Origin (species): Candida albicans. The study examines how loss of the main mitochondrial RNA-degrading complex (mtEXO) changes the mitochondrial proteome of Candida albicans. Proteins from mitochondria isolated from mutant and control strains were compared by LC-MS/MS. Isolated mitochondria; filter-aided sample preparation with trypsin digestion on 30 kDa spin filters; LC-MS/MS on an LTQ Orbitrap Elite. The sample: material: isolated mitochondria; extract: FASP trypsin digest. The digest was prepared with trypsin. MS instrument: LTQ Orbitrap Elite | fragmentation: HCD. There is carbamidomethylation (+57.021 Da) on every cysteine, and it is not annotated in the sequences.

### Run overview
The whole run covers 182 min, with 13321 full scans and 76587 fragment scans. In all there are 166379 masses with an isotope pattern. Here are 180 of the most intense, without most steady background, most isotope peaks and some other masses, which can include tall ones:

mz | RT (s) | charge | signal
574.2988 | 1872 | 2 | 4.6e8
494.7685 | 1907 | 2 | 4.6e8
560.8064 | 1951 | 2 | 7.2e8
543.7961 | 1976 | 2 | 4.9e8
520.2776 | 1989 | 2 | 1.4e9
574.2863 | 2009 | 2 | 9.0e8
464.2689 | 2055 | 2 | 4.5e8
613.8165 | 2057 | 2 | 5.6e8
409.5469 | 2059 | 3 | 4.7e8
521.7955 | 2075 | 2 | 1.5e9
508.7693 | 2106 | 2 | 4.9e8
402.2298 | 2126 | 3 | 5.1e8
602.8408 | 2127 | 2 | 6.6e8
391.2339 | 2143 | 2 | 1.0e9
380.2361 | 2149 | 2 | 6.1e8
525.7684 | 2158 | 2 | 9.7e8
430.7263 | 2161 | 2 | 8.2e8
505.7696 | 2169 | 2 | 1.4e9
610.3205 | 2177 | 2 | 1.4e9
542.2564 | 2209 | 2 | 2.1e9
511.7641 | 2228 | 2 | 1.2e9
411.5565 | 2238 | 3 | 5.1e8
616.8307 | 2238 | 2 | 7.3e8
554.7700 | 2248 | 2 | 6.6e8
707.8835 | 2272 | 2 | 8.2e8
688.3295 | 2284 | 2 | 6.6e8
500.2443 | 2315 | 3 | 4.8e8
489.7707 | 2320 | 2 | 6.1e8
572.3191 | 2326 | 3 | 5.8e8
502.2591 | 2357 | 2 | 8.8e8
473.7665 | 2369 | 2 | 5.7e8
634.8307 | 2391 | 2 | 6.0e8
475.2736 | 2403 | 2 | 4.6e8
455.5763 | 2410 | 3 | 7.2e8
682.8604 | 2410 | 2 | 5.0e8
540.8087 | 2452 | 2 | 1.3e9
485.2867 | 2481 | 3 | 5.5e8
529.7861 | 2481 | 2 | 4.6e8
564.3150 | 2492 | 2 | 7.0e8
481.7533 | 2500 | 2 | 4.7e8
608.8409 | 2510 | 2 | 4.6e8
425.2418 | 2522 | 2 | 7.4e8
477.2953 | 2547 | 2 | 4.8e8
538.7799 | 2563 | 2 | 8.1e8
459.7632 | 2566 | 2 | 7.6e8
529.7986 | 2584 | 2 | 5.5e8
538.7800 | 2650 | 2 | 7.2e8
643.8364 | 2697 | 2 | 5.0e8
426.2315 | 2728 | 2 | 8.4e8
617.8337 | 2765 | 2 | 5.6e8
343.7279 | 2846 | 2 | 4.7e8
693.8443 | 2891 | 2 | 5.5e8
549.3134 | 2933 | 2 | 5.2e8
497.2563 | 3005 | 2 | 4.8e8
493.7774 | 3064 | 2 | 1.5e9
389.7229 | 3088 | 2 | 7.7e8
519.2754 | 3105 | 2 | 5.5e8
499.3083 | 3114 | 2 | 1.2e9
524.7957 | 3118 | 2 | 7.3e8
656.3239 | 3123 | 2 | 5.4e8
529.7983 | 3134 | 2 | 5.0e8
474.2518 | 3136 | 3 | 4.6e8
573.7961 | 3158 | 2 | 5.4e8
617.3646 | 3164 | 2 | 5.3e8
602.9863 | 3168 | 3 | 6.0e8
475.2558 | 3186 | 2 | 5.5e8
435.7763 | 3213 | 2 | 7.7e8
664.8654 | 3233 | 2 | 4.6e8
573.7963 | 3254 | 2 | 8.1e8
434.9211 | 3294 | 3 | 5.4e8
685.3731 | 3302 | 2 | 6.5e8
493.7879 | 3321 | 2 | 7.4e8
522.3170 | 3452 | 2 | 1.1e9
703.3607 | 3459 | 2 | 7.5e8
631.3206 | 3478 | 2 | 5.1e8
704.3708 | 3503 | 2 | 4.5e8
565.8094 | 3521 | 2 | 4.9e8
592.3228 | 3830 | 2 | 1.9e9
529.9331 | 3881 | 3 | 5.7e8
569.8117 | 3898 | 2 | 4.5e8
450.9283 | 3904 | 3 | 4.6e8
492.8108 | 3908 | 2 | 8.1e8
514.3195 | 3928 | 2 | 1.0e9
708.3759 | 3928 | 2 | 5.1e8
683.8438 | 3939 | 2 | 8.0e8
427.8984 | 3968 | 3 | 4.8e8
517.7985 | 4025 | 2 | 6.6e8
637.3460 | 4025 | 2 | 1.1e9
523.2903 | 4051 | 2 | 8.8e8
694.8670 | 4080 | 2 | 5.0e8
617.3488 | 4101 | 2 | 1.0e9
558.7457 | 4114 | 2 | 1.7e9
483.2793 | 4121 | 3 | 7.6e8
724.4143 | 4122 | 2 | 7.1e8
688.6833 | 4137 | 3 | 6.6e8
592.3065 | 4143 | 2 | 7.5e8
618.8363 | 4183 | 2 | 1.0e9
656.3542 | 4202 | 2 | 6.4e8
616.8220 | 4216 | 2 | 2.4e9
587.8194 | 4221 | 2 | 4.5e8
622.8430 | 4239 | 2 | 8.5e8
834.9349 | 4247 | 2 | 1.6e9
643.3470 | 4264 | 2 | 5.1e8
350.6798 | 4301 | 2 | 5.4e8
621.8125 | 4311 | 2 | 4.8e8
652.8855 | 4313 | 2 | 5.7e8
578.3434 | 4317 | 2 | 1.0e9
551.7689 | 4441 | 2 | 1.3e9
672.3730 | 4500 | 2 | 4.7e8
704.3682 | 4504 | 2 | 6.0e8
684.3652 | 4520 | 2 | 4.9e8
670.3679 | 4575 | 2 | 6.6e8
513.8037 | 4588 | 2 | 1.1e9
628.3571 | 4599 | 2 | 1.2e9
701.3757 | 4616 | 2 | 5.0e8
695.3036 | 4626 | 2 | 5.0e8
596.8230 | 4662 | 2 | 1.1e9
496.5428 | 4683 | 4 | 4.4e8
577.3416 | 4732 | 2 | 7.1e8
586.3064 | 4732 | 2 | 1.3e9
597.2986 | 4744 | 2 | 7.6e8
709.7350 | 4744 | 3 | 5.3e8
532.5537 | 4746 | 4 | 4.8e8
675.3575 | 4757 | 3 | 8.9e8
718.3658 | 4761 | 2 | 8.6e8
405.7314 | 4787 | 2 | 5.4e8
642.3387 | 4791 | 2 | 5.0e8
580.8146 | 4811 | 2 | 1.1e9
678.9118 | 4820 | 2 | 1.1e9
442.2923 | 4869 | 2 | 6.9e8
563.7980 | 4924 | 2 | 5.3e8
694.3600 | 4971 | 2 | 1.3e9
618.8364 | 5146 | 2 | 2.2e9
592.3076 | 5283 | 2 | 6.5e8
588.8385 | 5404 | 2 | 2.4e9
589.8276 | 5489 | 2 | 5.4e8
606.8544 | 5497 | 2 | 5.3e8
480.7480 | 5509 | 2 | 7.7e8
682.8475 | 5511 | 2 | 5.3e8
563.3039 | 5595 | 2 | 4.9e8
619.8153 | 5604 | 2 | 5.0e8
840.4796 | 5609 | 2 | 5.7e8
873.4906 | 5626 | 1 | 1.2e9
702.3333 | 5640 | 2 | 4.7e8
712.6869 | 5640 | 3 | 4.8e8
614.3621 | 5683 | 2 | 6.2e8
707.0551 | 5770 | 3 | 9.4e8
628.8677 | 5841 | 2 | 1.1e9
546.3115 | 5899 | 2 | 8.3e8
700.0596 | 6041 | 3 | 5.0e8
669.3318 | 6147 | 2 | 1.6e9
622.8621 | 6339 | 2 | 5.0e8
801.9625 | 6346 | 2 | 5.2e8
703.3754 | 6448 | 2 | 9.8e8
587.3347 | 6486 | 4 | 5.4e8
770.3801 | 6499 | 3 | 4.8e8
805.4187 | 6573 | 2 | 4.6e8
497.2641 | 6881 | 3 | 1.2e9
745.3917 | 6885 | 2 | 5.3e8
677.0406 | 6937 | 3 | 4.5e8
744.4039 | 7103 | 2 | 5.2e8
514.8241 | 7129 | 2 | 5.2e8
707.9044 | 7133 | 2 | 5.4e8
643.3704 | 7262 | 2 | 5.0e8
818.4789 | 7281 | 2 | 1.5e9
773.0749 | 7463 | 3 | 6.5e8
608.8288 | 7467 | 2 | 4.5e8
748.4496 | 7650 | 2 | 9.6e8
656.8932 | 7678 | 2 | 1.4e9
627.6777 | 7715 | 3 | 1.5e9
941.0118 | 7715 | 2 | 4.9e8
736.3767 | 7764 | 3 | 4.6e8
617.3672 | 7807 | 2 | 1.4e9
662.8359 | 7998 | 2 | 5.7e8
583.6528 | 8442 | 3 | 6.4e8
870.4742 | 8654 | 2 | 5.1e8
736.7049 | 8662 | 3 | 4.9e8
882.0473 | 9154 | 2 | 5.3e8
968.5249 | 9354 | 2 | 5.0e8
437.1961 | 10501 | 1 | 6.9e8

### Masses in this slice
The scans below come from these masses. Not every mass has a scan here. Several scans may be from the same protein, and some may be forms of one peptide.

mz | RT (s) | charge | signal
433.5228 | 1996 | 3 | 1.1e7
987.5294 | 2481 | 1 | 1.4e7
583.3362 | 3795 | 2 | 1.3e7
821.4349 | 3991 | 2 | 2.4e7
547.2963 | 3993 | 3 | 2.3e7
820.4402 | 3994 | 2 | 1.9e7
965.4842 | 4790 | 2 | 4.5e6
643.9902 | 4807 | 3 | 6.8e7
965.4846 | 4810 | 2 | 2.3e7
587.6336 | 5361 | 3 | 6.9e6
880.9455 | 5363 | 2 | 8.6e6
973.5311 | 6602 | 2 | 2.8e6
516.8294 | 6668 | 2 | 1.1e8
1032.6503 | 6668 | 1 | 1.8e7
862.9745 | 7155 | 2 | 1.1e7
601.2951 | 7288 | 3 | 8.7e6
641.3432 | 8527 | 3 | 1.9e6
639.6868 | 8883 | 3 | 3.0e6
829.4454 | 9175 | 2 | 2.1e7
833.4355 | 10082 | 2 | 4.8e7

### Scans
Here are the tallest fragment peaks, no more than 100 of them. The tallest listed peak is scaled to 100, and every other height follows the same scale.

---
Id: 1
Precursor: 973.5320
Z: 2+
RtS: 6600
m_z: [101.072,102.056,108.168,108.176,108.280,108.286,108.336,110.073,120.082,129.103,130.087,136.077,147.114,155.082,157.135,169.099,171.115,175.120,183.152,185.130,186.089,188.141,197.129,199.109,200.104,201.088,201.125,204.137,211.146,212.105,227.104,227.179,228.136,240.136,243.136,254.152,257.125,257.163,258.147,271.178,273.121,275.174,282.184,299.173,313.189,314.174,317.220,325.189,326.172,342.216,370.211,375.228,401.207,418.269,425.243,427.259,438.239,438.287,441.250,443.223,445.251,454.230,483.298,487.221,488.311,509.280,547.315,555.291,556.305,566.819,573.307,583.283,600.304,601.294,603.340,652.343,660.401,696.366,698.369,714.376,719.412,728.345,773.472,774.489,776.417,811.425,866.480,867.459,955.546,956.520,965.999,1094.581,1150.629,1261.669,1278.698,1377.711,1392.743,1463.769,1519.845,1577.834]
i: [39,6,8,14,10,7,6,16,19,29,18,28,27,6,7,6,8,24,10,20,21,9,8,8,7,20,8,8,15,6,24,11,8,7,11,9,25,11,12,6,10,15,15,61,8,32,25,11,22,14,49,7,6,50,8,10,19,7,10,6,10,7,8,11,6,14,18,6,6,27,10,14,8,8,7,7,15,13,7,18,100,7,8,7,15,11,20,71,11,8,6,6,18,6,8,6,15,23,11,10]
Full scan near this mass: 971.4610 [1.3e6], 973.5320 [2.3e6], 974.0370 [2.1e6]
What it could be:
- LGQAIANQGNLFPLAYQK (firm)
From: Protein kinase domain-containing protein (CAALFM_C502560CA, Q5AGB0)
Labelled peaks: Q immonium at 101.072, F immonium at 120.082, y1-H2O at 129.103, y1-NH3 at 130.087, Y immonium at 136.077, y1 at 147.114, b2 at 171.115, internal GQA at 257.125, y2-H2O at 257.163, y2-NH3 at 258.147, a3 at 271.178, y2 at 275.174, internal PLA at 282.184, b3 at 299.173, internal QAI at 313.189, a4 at 342.216, b4 at 370.211, y3 at 438.239, internal PLAY at 445.251, b5 at 483.298, y4 at 509.280, y9^2 at 547.315, internal PLAYQ at 573.307, y6 at 719.412, y7 at 866.480, y10 at 1150.629, y11-NH3 at 1261.669, y11 at 1278.698, y12 at 1392.743, y13 at 1463.769

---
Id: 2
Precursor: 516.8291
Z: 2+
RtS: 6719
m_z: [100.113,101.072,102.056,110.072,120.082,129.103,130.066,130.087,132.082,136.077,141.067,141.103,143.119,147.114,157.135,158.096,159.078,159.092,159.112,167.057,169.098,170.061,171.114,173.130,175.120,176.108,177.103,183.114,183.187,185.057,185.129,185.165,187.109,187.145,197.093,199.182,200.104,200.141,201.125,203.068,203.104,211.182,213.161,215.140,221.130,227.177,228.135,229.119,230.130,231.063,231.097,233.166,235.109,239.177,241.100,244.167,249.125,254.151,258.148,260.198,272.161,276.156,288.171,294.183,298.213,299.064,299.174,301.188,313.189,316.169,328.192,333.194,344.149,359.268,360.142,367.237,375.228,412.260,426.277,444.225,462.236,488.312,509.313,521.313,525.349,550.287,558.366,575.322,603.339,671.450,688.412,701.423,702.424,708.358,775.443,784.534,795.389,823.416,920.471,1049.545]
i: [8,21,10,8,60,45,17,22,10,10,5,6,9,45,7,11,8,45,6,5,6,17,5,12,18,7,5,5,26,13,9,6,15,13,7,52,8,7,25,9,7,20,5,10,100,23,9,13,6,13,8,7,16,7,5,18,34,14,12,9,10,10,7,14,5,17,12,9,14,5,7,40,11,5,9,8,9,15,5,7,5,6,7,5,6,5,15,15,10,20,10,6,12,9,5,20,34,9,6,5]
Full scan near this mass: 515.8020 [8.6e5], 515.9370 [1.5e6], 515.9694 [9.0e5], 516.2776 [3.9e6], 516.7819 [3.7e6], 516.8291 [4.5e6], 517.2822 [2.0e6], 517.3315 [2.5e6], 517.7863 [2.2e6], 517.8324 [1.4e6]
What it could be:
- TFILAQVIK (firm)
From: Obg-like ATPase 1 (YBN5, A0A1D8PDE8)
Labelled peaks: Q immonium at 101.072, F immonium at 120.082, y1-H2O at 129.103, y1-NH3 at 130.087, y1 at 147.114, a2 at 221.130, y4^2 at 244.167, b2 at 249.125, y2 at 260.198, internal ILA at 298.213, internal AQV at 299.174, internal LAQ at 313.189, y3 at 359.268, internal LAQV at 412.260, internal ILAQ at 426.277, y5 at 558.366, y6 at 671.450, y7 at 784.534

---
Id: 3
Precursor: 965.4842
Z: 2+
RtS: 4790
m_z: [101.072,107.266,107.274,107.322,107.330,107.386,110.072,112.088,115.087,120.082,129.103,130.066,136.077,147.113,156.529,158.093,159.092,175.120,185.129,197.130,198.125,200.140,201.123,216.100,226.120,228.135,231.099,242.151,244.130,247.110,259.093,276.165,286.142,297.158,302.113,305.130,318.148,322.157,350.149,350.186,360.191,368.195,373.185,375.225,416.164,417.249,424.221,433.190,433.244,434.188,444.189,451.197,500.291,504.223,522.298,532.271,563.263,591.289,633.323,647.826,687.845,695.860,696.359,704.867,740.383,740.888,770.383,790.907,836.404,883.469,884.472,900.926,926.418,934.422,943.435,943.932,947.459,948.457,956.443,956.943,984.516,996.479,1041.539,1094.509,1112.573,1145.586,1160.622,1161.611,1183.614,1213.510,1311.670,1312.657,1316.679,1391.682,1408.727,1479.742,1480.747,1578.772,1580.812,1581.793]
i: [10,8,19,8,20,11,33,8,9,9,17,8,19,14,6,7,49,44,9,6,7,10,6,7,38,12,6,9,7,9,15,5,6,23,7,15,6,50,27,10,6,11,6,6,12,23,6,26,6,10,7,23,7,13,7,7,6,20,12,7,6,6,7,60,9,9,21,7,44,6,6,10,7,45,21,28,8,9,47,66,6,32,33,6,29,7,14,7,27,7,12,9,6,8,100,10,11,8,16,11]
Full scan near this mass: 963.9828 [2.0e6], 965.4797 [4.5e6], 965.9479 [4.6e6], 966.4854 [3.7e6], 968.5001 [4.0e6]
What it could be:
- WYTAPQAAGTIHTDLER (firm)
From: Obg-like ATPase 1 (YBN5, A0A1D8PDE8)
Labelled peaks: Q immonium at 101.072, H immonium at 110.072, R-NH3 immonium at 112.088, Y immonium at 136.077, y1-NH3 at 158.093, W immonium at 159.092, y1 at 175.120, internal PQ-CO at 198.125, internal PQ at 226.120, internal APQ at 297.158, a2 at 322.157, b2 at 350.149, internal APQA at 368.195, y3 at 417.249, b3-H2O at 433.190, b3 at 451.197, b4-H2O at 504.223, y4 at 532.271, y5 at 633.323, y12-NH3^2 at 647.826, y13-H2O^2 at 695.860, y13-NH3^2 at 696.359, y13^2 at 704.867, y14^2 at 740.383, y14^2 M+1 at 740.888, y6 at 770.383, y15^2 at 790.907, y7 at 883.469, y7 M+1 at 884.472, y8 at 984.516, y9 at 1041.539, y10 at 1112.573, y11 at 1183.614, y12 at 1311.670, y13-NH3 at 1391.682, y13 at 1408.727, y15 at 1580.812

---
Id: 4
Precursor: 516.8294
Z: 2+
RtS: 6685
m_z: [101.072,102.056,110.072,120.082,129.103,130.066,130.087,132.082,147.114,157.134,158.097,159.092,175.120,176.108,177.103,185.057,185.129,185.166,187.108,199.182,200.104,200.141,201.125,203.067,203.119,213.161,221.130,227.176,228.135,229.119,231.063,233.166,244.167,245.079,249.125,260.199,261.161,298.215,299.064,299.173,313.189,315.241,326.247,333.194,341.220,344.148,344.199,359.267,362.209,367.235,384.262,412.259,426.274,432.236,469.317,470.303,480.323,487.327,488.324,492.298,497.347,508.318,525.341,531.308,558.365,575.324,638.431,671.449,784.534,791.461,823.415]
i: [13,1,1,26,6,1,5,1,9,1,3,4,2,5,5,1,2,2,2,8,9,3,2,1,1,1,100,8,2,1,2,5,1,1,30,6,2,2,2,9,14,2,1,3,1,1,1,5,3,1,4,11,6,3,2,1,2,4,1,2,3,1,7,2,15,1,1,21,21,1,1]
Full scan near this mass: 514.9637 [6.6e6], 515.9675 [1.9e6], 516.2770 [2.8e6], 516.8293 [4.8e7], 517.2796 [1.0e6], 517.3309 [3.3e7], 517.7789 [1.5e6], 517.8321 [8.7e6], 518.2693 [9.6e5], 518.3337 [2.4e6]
The same precursor as scan 2. Recurring here: that scan's b2, y1, y2, y3, y4^2, y5, y6 and y7.
What it could be:
- TFILAQVIK (firm)
From: Obg-like ATPase 1 (YBN5, A0A1D8PDE8)
Labelled peaks: Q immonium at 101.072, F immonium at 120.082, y1-H2O at 129.103, y1-NH3 at 130.087, y1 at 147.114, internal LA-CO at 157.134, internal LA at 185.129, internal VI-CO at 185.166, internal IL-CO at 199.182, internal AQ at 200.104, internal QV-CO at 200.141, internal VI at 213.161, a2 at 221.130, internal IL at 227.176, internal QV at 228.135, internal FI-CO at 233.166, y4^2 at 244.167, b2 at 249.125, y2 at 260.199, internal FI at 261.161, internal ILA at 298.215, internal AQV at 299.173, internal LAQ at 313.189, internal QVI at 341.220, b3-H2O at 344.199, y3 at 359.267, b3 at 362.209, internal LAQV at 412.259, internal ILAQ at 426.274, y4-H2O at 469.317, y4-NH3 at 470.303, y4 at 487.327, precursor-NH3^2 at 508.318, y5 at 558.365, y6 at 671.449, y7 at 784.534

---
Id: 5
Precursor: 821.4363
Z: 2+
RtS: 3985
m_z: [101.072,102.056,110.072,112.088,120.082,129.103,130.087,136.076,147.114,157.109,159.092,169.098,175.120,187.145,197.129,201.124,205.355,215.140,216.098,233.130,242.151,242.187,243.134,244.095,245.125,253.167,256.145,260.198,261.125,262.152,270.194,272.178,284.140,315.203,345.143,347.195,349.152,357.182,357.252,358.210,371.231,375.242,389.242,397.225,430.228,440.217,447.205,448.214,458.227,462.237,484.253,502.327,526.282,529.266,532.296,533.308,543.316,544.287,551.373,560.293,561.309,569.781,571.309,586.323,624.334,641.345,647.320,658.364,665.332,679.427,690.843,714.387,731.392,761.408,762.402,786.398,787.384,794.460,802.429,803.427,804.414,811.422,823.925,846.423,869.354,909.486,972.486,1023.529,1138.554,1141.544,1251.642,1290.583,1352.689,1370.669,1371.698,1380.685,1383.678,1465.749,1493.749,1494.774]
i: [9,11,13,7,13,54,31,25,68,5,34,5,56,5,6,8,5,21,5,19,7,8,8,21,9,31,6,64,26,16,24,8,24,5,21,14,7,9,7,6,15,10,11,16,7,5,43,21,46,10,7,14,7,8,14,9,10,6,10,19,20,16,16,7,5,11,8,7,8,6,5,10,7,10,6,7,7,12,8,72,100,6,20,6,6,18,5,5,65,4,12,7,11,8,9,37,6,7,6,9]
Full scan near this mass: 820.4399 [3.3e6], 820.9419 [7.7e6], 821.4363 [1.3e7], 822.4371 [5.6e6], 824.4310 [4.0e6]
What it could be:
- IRPAIQDDGGDIELK with an M+2 precursor (good)
From: Scaffold protein Nfu/NifU N-terminal domain-containing protein (CAALFM_C200600CA, A0A1D8PG46)
Labelled peaks: Q immonium at 101.072, E immonium at 102.056, R-NH3 immonium at 112.088, y1-H2O at 129.103, y1-NH3 at 130.087, y1 at 147.114, y2-H2O at 242.187, b2-NH3 at 253.167, y2 at 260.198, b2 at 270.194, y3-H2O at 371.231, y3 at 389.242, y4 at 502.327, b5 at 551.373, b11^2 at 569.781, b6 at 679.427, b13^2 at 690.843, y7 at 731.392, b7 at 794.460, y8 at 846.423, b8 at 909.486, b10 at 1023.529, b11 at 1138.554, b12 at 1251.642, y13-H2O at 1352.689, y13 at 1370.669, b13 at 1380.685, b14 at 1493.749

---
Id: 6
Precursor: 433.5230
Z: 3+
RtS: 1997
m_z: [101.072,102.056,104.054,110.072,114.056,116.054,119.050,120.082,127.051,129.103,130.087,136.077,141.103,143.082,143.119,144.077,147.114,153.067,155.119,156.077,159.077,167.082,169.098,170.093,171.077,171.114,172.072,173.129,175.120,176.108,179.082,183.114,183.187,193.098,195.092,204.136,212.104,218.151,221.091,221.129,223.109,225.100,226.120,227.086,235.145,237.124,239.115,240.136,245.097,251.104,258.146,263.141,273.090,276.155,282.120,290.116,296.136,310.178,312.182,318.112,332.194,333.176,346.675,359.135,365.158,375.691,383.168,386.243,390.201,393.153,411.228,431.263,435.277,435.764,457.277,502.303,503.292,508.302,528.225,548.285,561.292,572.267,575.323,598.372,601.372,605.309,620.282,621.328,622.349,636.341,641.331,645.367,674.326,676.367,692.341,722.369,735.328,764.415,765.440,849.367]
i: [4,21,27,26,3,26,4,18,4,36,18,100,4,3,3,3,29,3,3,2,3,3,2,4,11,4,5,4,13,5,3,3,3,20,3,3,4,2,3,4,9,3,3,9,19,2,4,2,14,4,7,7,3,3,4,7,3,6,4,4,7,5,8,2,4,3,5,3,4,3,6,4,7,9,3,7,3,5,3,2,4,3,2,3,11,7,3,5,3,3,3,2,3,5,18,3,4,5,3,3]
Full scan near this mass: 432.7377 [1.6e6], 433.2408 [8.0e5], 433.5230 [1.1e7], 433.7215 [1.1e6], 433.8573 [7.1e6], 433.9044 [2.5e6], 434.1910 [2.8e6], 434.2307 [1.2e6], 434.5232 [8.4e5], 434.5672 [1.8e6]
What it could be: no reliable match

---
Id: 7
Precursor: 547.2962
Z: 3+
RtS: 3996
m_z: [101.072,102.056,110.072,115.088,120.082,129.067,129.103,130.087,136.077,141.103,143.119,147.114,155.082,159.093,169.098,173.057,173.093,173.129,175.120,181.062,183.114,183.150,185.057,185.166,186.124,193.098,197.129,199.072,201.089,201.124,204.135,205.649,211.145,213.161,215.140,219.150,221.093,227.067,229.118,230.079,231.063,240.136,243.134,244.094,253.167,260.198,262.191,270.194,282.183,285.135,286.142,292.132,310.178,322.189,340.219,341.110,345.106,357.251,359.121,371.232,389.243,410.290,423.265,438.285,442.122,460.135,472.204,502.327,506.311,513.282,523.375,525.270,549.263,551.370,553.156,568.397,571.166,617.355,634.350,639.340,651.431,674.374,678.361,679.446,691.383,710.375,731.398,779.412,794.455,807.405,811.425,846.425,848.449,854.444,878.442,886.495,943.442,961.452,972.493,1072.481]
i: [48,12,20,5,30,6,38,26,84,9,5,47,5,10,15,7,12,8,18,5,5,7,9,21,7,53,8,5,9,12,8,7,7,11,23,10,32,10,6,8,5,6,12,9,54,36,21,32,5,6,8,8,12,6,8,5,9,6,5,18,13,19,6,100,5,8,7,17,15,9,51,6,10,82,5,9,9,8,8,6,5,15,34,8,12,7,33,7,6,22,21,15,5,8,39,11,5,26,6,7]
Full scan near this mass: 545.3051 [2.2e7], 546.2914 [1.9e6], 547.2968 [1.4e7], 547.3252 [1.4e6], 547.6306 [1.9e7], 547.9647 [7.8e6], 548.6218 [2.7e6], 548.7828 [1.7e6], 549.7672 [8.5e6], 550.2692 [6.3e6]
What it could be:
- IRPAIQDDGGDIELK (firm)
From: Scaffold protein Nfu/NifU N-terminal domain-containing protein (CAALFM_C200600CA, A0A1D8PG46)
Labelled peaks: Q immonium at 101.072, E immonium at 102.056, y1-H2O at 129.103, y1-NH3 at 130.087, y1 at 147.114, b3-H2O^2 at 175.120, internal DGG at 230.079, b2-NH3 at 253.167, y2 at 260.198, b2 at 270.194, internal PAI at 282.183, internal GDI at 286.142, b6^2 at 340.219, internal DDGG at 345.106, internal QDD at 359.121, y3-H2O at 371.232, y3 at 389.243, a4 at 410.290, b4 at 438.285, internal IQDD at 472.204, y4 at 502.327, a5 at 523.375, internal PAIQD at 525.270, b5 at 551.370, y5 at 617.355, y6 at 674.374, y7 at 731.398, b7 at 794.455, y8 at 846.425, y9-H2O at 943.442, y9 at 961.452, y10-NH3 at 1072.481

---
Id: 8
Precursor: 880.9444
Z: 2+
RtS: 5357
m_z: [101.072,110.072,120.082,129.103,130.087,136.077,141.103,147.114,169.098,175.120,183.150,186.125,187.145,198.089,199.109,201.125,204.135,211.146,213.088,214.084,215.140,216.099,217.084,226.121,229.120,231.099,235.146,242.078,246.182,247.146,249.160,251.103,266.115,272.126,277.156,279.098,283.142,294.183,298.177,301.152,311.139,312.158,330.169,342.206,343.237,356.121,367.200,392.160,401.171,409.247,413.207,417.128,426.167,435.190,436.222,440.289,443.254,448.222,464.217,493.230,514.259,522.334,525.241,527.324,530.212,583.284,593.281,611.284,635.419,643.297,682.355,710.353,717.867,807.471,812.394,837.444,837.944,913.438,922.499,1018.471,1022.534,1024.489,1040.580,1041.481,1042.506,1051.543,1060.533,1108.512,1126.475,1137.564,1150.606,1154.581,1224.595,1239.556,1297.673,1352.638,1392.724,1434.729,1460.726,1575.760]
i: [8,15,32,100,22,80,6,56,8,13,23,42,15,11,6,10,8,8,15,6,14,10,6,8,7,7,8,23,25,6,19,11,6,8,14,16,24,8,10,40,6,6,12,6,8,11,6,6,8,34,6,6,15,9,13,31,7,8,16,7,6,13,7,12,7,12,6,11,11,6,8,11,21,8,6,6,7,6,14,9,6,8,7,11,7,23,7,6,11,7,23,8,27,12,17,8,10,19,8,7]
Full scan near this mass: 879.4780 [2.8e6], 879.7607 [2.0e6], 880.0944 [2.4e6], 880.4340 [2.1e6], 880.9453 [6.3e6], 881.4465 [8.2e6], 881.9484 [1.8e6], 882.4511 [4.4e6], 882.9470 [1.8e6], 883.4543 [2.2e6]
What it could be:
- GKDYFVEDGDIIYVK (firm)
From: Obg-like ATPase 1 (YBN5, A0A1D8PDE8)
Labelled peaks: F immonium at 120.082, y1-H2O at 129.103, y1-NH3 at 130.087, Y immonium at 136.077, y1 at 147.114, b2-NH3 at 169.098, b2 at 186.125, internal VE-CO at 201.125, internal VE at 229.120, y2 at 246.182, internal FV at 247.146, internal IY-CO at 249.160, internal DY-CO at 251.103, internal IY at 277.156, internal DY at 279.098, b3-H2O at 283.142, b3 at 301.152, internal YF at 311.139, internal DII at 342.206, internal VEDG at 401.171, y3 at 409.247, internal EDGD at 417.128, internal DYF at 426.167, a4 at 436.222, b4 at 464.217, y4 at 522.334, internal DYFV at 525.241, b5-H2O at 593.281, b5 at 611.284, y5 at 635.419, b6 at 710.353, y7 at 807.471, y8 at 922.499, y9 at 1051.543, b10 at 1126.475, y10 at 1150.606, b11 at 1239.556, y11 at 1297.673, b12 at 1352.638, y12 at 1460.726, y13 at 1575.760

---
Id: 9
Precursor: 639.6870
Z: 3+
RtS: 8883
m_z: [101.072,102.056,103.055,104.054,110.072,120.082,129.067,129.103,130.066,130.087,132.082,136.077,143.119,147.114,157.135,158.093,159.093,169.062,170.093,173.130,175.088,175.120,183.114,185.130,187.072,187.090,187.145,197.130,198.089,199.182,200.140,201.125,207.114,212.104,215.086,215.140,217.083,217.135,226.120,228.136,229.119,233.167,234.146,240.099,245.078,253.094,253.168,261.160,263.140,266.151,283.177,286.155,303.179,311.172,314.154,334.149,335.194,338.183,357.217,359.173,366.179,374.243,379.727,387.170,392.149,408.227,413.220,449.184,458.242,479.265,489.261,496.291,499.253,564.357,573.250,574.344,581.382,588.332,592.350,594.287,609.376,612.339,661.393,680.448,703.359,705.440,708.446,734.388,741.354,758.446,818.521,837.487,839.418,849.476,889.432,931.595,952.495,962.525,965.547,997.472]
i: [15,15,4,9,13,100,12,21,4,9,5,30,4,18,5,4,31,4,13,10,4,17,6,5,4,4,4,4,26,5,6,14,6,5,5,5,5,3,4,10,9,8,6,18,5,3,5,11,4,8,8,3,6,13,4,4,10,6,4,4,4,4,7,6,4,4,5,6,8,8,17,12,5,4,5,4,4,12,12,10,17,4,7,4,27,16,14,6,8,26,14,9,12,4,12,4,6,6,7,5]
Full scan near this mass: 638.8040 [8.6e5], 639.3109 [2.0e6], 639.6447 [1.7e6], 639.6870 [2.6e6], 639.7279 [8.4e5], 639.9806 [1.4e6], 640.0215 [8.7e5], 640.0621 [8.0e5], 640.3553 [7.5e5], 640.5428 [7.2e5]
What it could be:
- LRPEIVEQLDEFLTSK (firm)
From: Scaffold protein Nfu/NifU N-terminal domain-containing protein (CAALFM_C200600CA, A0A1D8PG46)
Labelled peaks: Q immonium at 101.072, E immonium at 102.056, F immonium at 120.082, y1-H2O at 129.103, y1-NH3 at 130.087, y1 at 147.114, b3-H2O^2 at 175.120, y2 at 234.146, b2-NH3 at 253.168, y3 at 335.194, internal DEF at 392.149, b4-NH3 at 479.265, b4 at 496.291, a5 at 581.382, b10-H2O^2 at 588.332, b5-NH3 at 592.350, b5 at 609.376, a6 at 680.448, b6 at 708.446, b7 at 837.487, y7 at 839.418, y8 at 952.495, b8 at 965.547

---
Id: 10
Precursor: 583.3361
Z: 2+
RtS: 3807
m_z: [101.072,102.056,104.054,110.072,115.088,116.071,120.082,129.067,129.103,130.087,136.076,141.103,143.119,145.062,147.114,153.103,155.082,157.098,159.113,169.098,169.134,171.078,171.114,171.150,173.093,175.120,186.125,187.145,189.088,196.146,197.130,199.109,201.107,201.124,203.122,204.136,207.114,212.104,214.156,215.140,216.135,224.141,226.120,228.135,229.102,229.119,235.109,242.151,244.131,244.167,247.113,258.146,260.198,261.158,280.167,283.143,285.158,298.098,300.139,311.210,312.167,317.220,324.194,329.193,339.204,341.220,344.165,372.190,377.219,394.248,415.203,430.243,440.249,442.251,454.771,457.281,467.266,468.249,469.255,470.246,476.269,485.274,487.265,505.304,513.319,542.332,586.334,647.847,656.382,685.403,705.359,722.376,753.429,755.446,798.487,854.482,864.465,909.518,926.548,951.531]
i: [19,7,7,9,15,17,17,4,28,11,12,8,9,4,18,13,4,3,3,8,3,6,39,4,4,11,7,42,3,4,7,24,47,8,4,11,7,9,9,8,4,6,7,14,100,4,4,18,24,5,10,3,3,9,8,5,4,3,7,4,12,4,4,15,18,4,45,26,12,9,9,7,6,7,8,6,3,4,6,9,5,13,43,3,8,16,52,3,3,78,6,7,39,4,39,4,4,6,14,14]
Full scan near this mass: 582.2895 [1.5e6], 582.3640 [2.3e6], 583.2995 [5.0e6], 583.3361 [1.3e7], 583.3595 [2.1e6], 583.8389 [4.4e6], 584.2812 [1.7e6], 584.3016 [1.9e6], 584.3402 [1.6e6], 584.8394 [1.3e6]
What it could be:
- TLPTPNPNALK (good)
From: Scaffold protein Nfu/NifU N-terminal domain-containing protein (CAALFM_C200600CA, A0A1D8PG46)
Labelled peaks: y1-H2O at 129.103, y1-NH3 at 130.087, y1 at 147.114, a2 at 187.145, b2-H2O at 197.130, b2 at 215.140, y2 at 260.198, y7^2 at 377.219, y9-H2O^2 at 467.266, y9^2 at 476.269, y5 at 542.332, y6 at 656.382, y7 at 753.429, y8 at 854.482, y9 at 951.531

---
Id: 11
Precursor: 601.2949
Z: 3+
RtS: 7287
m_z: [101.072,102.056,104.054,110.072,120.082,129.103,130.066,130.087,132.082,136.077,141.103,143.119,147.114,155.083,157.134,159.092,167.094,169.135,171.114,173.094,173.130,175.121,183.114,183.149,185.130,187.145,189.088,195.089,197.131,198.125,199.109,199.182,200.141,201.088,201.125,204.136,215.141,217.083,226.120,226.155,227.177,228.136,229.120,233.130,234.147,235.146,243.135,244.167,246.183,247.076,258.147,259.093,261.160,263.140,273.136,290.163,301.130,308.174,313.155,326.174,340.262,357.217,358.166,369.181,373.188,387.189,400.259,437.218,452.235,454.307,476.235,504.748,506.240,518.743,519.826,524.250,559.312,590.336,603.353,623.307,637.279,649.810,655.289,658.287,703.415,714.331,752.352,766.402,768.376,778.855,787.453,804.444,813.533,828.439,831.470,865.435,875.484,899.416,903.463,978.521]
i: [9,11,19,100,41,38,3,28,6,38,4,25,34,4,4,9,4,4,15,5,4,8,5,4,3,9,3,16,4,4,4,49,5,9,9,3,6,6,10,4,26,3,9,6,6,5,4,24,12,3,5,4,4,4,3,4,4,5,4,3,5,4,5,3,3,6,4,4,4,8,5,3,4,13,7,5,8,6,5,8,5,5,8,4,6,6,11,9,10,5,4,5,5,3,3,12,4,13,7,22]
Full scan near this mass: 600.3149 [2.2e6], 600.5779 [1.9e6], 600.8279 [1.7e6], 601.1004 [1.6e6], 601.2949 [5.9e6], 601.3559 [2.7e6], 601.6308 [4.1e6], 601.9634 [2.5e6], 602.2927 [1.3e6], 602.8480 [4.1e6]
What it could be:
- HGIESMLMHYVEEVK (firm)
From: Scaffold protein Nfu/NifU N-terminal domain-containing protein (CAALFM_C200600CA, A0A1D8PG46)
Labelled peaks: E immonium at 102.056, M immonium at 104.054, H immonium at 110.072, y1-H2O at 129.103, y1-NH3 at 130.087, Y immonium at 136.077, y1 at 147.114, a2 at 167.094, b2 at 195.089, y2 at 246.183, b3-H2O at 290.163, b3 at 308.174, y3-H2O at 357.217, internal VEE at 358.166, internal GIES at 387.189, b4 at 437.218, y7^2 at 452.235, b5-H2O at 506.240, b9^2 at 518.743, b5 at 524.250, b6-H2O at 637.279, b11^2 at 649.810, b6 at 655.289, b12^2 at 714.331, y6 at 766.402, b7 at 768.376, b13^2 at 778.855, b8 at 899.416, y7 at 903.463

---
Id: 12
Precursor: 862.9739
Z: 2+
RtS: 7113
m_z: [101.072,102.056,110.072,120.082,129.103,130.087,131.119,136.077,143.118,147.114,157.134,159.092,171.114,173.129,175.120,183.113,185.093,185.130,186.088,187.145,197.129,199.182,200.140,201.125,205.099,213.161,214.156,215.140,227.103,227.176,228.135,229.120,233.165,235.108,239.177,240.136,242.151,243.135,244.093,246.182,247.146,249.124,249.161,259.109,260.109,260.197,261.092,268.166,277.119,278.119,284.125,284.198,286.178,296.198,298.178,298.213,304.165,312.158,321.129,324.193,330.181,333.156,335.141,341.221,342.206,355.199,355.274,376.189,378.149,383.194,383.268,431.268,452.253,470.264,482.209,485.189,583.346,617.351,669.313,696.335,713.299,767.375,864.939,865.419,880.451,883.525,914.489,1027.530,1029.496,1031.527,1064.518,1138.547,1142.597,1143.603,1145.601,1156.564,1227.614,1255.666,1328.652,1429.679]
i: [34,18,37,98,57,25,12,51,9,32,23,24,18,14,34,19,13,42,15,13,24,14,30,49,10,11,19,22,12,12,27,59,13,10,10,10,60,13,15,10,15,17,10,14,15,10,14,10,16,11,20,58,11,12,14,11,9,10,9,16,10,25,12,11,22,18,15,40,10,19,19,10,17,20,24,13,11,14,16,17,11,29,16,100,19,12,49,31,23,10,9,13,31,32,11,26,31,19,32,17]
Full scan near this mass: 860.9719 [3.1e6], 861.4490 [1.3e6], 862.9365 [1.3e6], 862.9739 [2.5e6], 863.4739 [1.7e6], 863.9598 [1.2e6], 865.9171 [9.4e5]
What it could be:
- EVIQILDPEEEIAVK (firm)
From: Scaffold protein Nfu/NifU N-terminal domain-containing protein (CAALFM_C200600CA, A0A1D8PG46)
Labelled peaks: Q immonium at 101.072, a1 at 102.056, y1-H2O at 129.103, y1-NH3 at 130.087, y1 at 147.114, a2 at 201.125, b2 at 229.120, y2 at 246.182, b3-H2O at 324.193, b3 at 342.206, b4-H2O at 452.253, b4 at 470.264, b5 at 583.346, y8 at 914.489, y10 at 1142.597, y10 M+1 at 1143.603, y11 at 1255.666

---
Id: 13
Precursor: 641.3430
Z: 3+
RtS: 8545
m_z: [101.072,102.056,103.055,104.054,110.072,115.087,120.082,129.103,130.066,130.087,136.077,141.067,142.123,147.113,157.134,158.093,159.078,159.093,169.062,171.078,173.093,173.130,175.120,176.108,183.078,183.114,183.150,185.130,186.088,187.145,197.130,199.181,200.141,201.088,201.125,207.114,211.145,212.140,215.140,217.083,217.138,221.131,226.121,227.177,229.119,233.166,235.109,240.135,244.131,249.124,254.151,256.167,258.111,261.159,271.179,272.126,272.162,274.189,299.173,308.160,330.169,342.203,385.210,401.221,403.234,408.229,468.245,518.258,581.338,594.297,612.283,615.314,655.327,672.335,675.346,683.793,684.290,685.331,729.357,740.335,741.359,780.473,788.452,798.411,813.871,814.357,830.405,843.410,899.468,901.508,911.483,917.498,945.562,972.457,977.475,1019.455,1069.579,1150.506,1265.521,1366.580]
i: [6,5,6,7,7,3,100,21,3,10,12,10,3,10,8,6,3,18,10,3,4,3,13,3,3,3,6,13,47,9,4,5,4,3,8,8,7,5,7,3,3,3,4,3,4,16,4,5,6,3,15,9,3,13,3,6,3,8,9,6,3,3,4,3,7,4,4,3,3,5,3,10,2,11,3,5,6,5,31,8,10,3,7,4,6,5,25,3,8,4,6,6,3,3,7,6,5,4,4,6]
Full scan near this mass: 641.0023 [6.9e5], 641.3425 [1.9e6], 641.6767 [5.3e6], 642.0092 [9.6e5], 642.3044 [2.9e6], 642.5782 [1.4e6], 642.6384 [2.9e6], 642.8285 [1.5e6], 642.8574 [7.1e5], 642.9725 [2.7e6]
What it could be:
- QKLDLISFFTGGPDEVR (firm)
From: Obg-like ATPase 1 (YBN5, A0A1D8PDE8)
Labelled peaks: a1 at 101.072, E immonium at 102.056, F immonium at 120.082, y1-NH3 at 158.093, y1 at 175.120, b2-NH3 at 240.135, y2 at 274.189, y5^2 at 308.160, internal LDL at 342.203, y3 at 403.234, b4-NH3 at 468.245, y4 at 518.258, b5-NH3 at 581.338, y5 at 615.314, y6 at 672.335, y7 at 729.357, b7-H2O at 780.473, y8 at 830.405, y9 at 977.475

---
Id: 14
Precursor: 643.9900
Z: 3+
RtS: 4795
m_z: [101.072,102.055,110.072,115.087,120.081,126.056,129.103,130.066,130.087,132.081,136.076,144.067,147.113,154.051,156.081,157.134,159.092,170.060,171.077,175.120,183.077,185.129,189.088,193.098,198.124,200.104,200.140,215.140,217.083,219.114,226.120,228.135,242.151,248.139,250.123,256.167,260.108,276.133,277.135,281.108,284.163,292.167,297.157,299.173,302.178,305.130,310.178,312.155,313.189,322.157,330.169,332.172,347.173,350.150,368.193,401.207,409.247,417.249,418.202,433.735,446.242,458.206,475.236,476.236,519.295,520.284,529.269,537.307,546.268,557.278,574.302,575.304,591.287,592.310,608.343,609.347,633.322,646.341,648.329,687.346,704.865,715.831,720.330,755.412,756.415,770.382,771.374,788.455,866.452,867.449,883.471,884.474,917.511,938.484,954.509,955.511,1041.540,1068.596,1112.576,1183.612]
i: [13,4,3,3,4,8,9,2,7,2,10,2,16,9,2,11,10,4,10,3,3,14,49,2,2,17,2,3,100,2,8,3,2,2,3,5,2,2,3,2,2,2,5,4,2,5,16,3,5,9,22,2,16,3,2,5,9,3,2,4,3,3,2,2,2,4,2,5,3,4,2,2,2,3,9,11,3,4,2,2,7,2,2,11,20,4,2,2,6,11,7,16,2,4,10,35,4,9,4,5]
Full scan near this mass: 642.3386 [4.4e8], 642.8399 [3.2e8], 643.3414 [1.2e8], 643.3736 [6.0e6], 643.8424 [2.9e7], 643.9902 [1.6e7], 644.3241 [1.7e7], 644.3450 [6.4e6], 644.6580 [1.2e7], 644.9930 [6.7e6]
The same neutral mass as scan 3, in a different charge state and at about the same time. Recurring here: that scan's y3, y5, y6, y7, y9, y10, y11 and y13^2.
What it could be:
- WYTAPQAAGTIHTDLER (good)
From: Obg-like ATPase 1 (YBN5, A0A1D8PDE8)
Labelled peaks: Q immonium at 101.072, E immonium at 102.055, H immonium at 110.072, Y immonium at 136.076, W immonium at 159.092, y1 at 175.120, a2 at 322.157, b2 at 350.150, y3 at 417.249, y11^2 at 592.310, y5 at 633.322, y13^2 at 704.865, y6 at 770.382, y7 at 883.471, y9 at 1041.540, y10 at 1112.576, y11 at 1183.612

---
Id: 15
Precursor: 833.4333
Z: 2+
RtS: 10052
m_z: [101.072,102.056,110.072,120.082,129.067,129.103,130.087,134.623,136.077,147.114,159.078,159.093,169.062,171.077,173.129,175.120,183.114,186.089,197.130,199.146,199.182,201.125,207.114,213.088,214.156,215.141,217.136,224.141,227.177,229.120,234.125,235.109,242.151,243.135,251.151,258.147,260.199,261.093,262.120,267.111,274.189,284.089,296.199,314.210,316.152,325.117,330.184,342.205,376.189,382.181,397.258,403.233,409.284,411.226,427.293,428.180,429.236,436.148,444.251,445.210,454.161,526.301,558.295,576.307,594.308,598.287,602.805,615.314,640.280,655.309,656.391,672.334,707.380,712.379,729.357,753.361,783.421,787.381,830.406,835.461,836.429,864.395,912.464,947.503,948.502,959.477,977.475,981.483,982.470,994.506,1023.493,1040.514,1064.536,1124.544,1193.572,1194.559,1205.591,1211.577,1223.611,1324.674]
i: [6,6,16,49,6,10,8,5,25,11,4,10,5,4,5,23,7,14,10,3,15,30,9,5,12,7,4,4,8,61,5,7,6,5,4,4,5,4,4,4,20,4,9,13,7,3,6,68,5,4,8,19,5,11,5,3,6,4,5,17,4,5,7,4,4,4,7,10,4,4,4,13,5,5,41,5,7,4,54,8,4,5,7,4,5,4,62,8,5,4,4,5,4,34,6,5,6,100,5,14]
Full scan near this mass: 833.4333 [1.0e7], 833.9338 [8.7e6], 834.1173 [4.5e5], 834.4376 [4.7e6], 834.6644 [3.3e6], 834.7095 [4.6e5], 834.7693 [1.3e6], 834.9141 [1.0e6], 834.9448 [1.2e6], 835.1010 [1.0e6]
Against scan 13, this peptide measures about 256.16 Da lighter. The peaks in common include scan 13's y1, y2, y3, y5, y6, y7, y8 and y9.
What it could be:
- LDLISFFTGGPDEVR (firm)
From: Obg-like ATPase 1 (YBN5, A0A1D8PDE8)
Labelled peaks: E immonium at 102.056, F immonium at 120.082, internal TG at 159.078, y1 at 175.120, internal LI-CO at 199.182, a2 at 201.125, internal SF-CO at 207.114, internal PD at 213.088, internal LI at 227.177, b2 at 229.120, internal SF at 235.109, y2 at 274.189, a3 at 314.210, b3 at 342.205, internal SFF at 382.181, y3 at 403.233, internal DLIS at 429.236, y5-NH3 at 598.287, y5 at 615.314, y6-NH3 at 655.309, y6 at 672.334, y7 at 729.357, y8 at 830.406, y9 at 977.475, y10 at 1124.544, y11-H2O at 1193.572, y11-NH3 at 1194.559, y11 at 1211.577

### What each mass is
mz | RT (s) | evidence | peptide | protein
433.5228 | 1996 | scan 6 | unlabelled | -
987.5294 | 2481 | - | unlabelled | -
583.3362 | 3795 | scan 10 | TLPTPNPNALK | Scaffold protein Nfu/NifU N-terminal domain-containing protein (A0A1D8PG46)
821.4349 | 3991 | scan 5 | IRPAIQDDGGDIELK with an M+2 precursor | Scaffold protein Nfu/NifU N-terminal domain-containing protein (A0A1D8PG46)
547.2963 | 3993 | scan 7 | IRPAIQDDGGDIELK | Scaffold protein Nfu/NifU N-terminal domain-containing protein (A0A1D8PG46)
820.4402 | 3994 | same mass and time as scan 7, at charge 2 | IRPAIQDDGGDIELK | Scaffold protein Nfu/NifU N-terminal domain-containing protein (A0A1D8PG46)
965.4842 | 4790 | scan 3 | WYTAPQAAGTIHTDLER | YBN5
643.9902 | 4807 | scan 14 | WYTAPQAAGTIHTDLER | YBN5
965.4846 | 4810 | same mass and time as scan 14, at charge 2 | WYTAPQAAGTIHTDLER | YBN5
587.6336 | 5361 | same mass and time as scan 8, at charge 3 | GKDYFVEDGDIIYVK | YBN5
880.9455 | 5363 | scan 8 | GKDYFVEDGDIIYVK | YBN5
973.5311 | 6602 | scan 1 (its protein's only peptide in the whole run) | LGQAIANQGNLFPLAYQK | Protein kinase domain-containing protein (Q5AGB0) (rests on one peptide)
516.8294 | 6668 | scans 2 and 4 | TFILAQVIK | YBN5
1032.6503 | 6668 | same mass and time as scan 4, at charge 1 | TFILAQVIK | YBN5
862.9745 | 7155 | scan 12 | EVIQILDPEEEIAVK | Scaffold protein Nfu/NifU N-terminal domain-containing protein (A0A1D8PG46)
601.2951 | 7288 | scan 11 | HGIESMLMHYVEEVK | Scaffold protein Nfu/NifU N-terminal domain-containing protein (A0A1D8PG46)
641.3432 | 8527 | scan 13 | QKLDLISFFTGGPDEVR | YBN5
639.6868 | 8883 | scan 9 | LRPEIVEQLDEFLTSK | Scaffold protein Nfu/NifU N-terminal domain-containing protein (A0A1D8PG46)
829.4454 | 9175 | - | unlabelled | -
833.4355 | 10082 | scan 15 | LDLISFFTGGPDEVR | YBN5

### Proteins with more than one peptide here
- Scans 2, 3, 4, 8, 13, 14 and 15: 5 peptides of Obg-like ATPase 1 (YBN5, A0A1D8PDE8). These scans cover residues 304-320, 327-352 and 375-389 of its 396 residues.
- Scans 5, 7, 9, 10, 11 and 12: 5 peptides of Scaffold protein Nfu/NifU N-terminal domain-containing protein (CAALFM_C200600CA, A0A1D8PG46). These scans cover residues 20-30, 92-107, 142-156 and 185-214 of its 237 residues.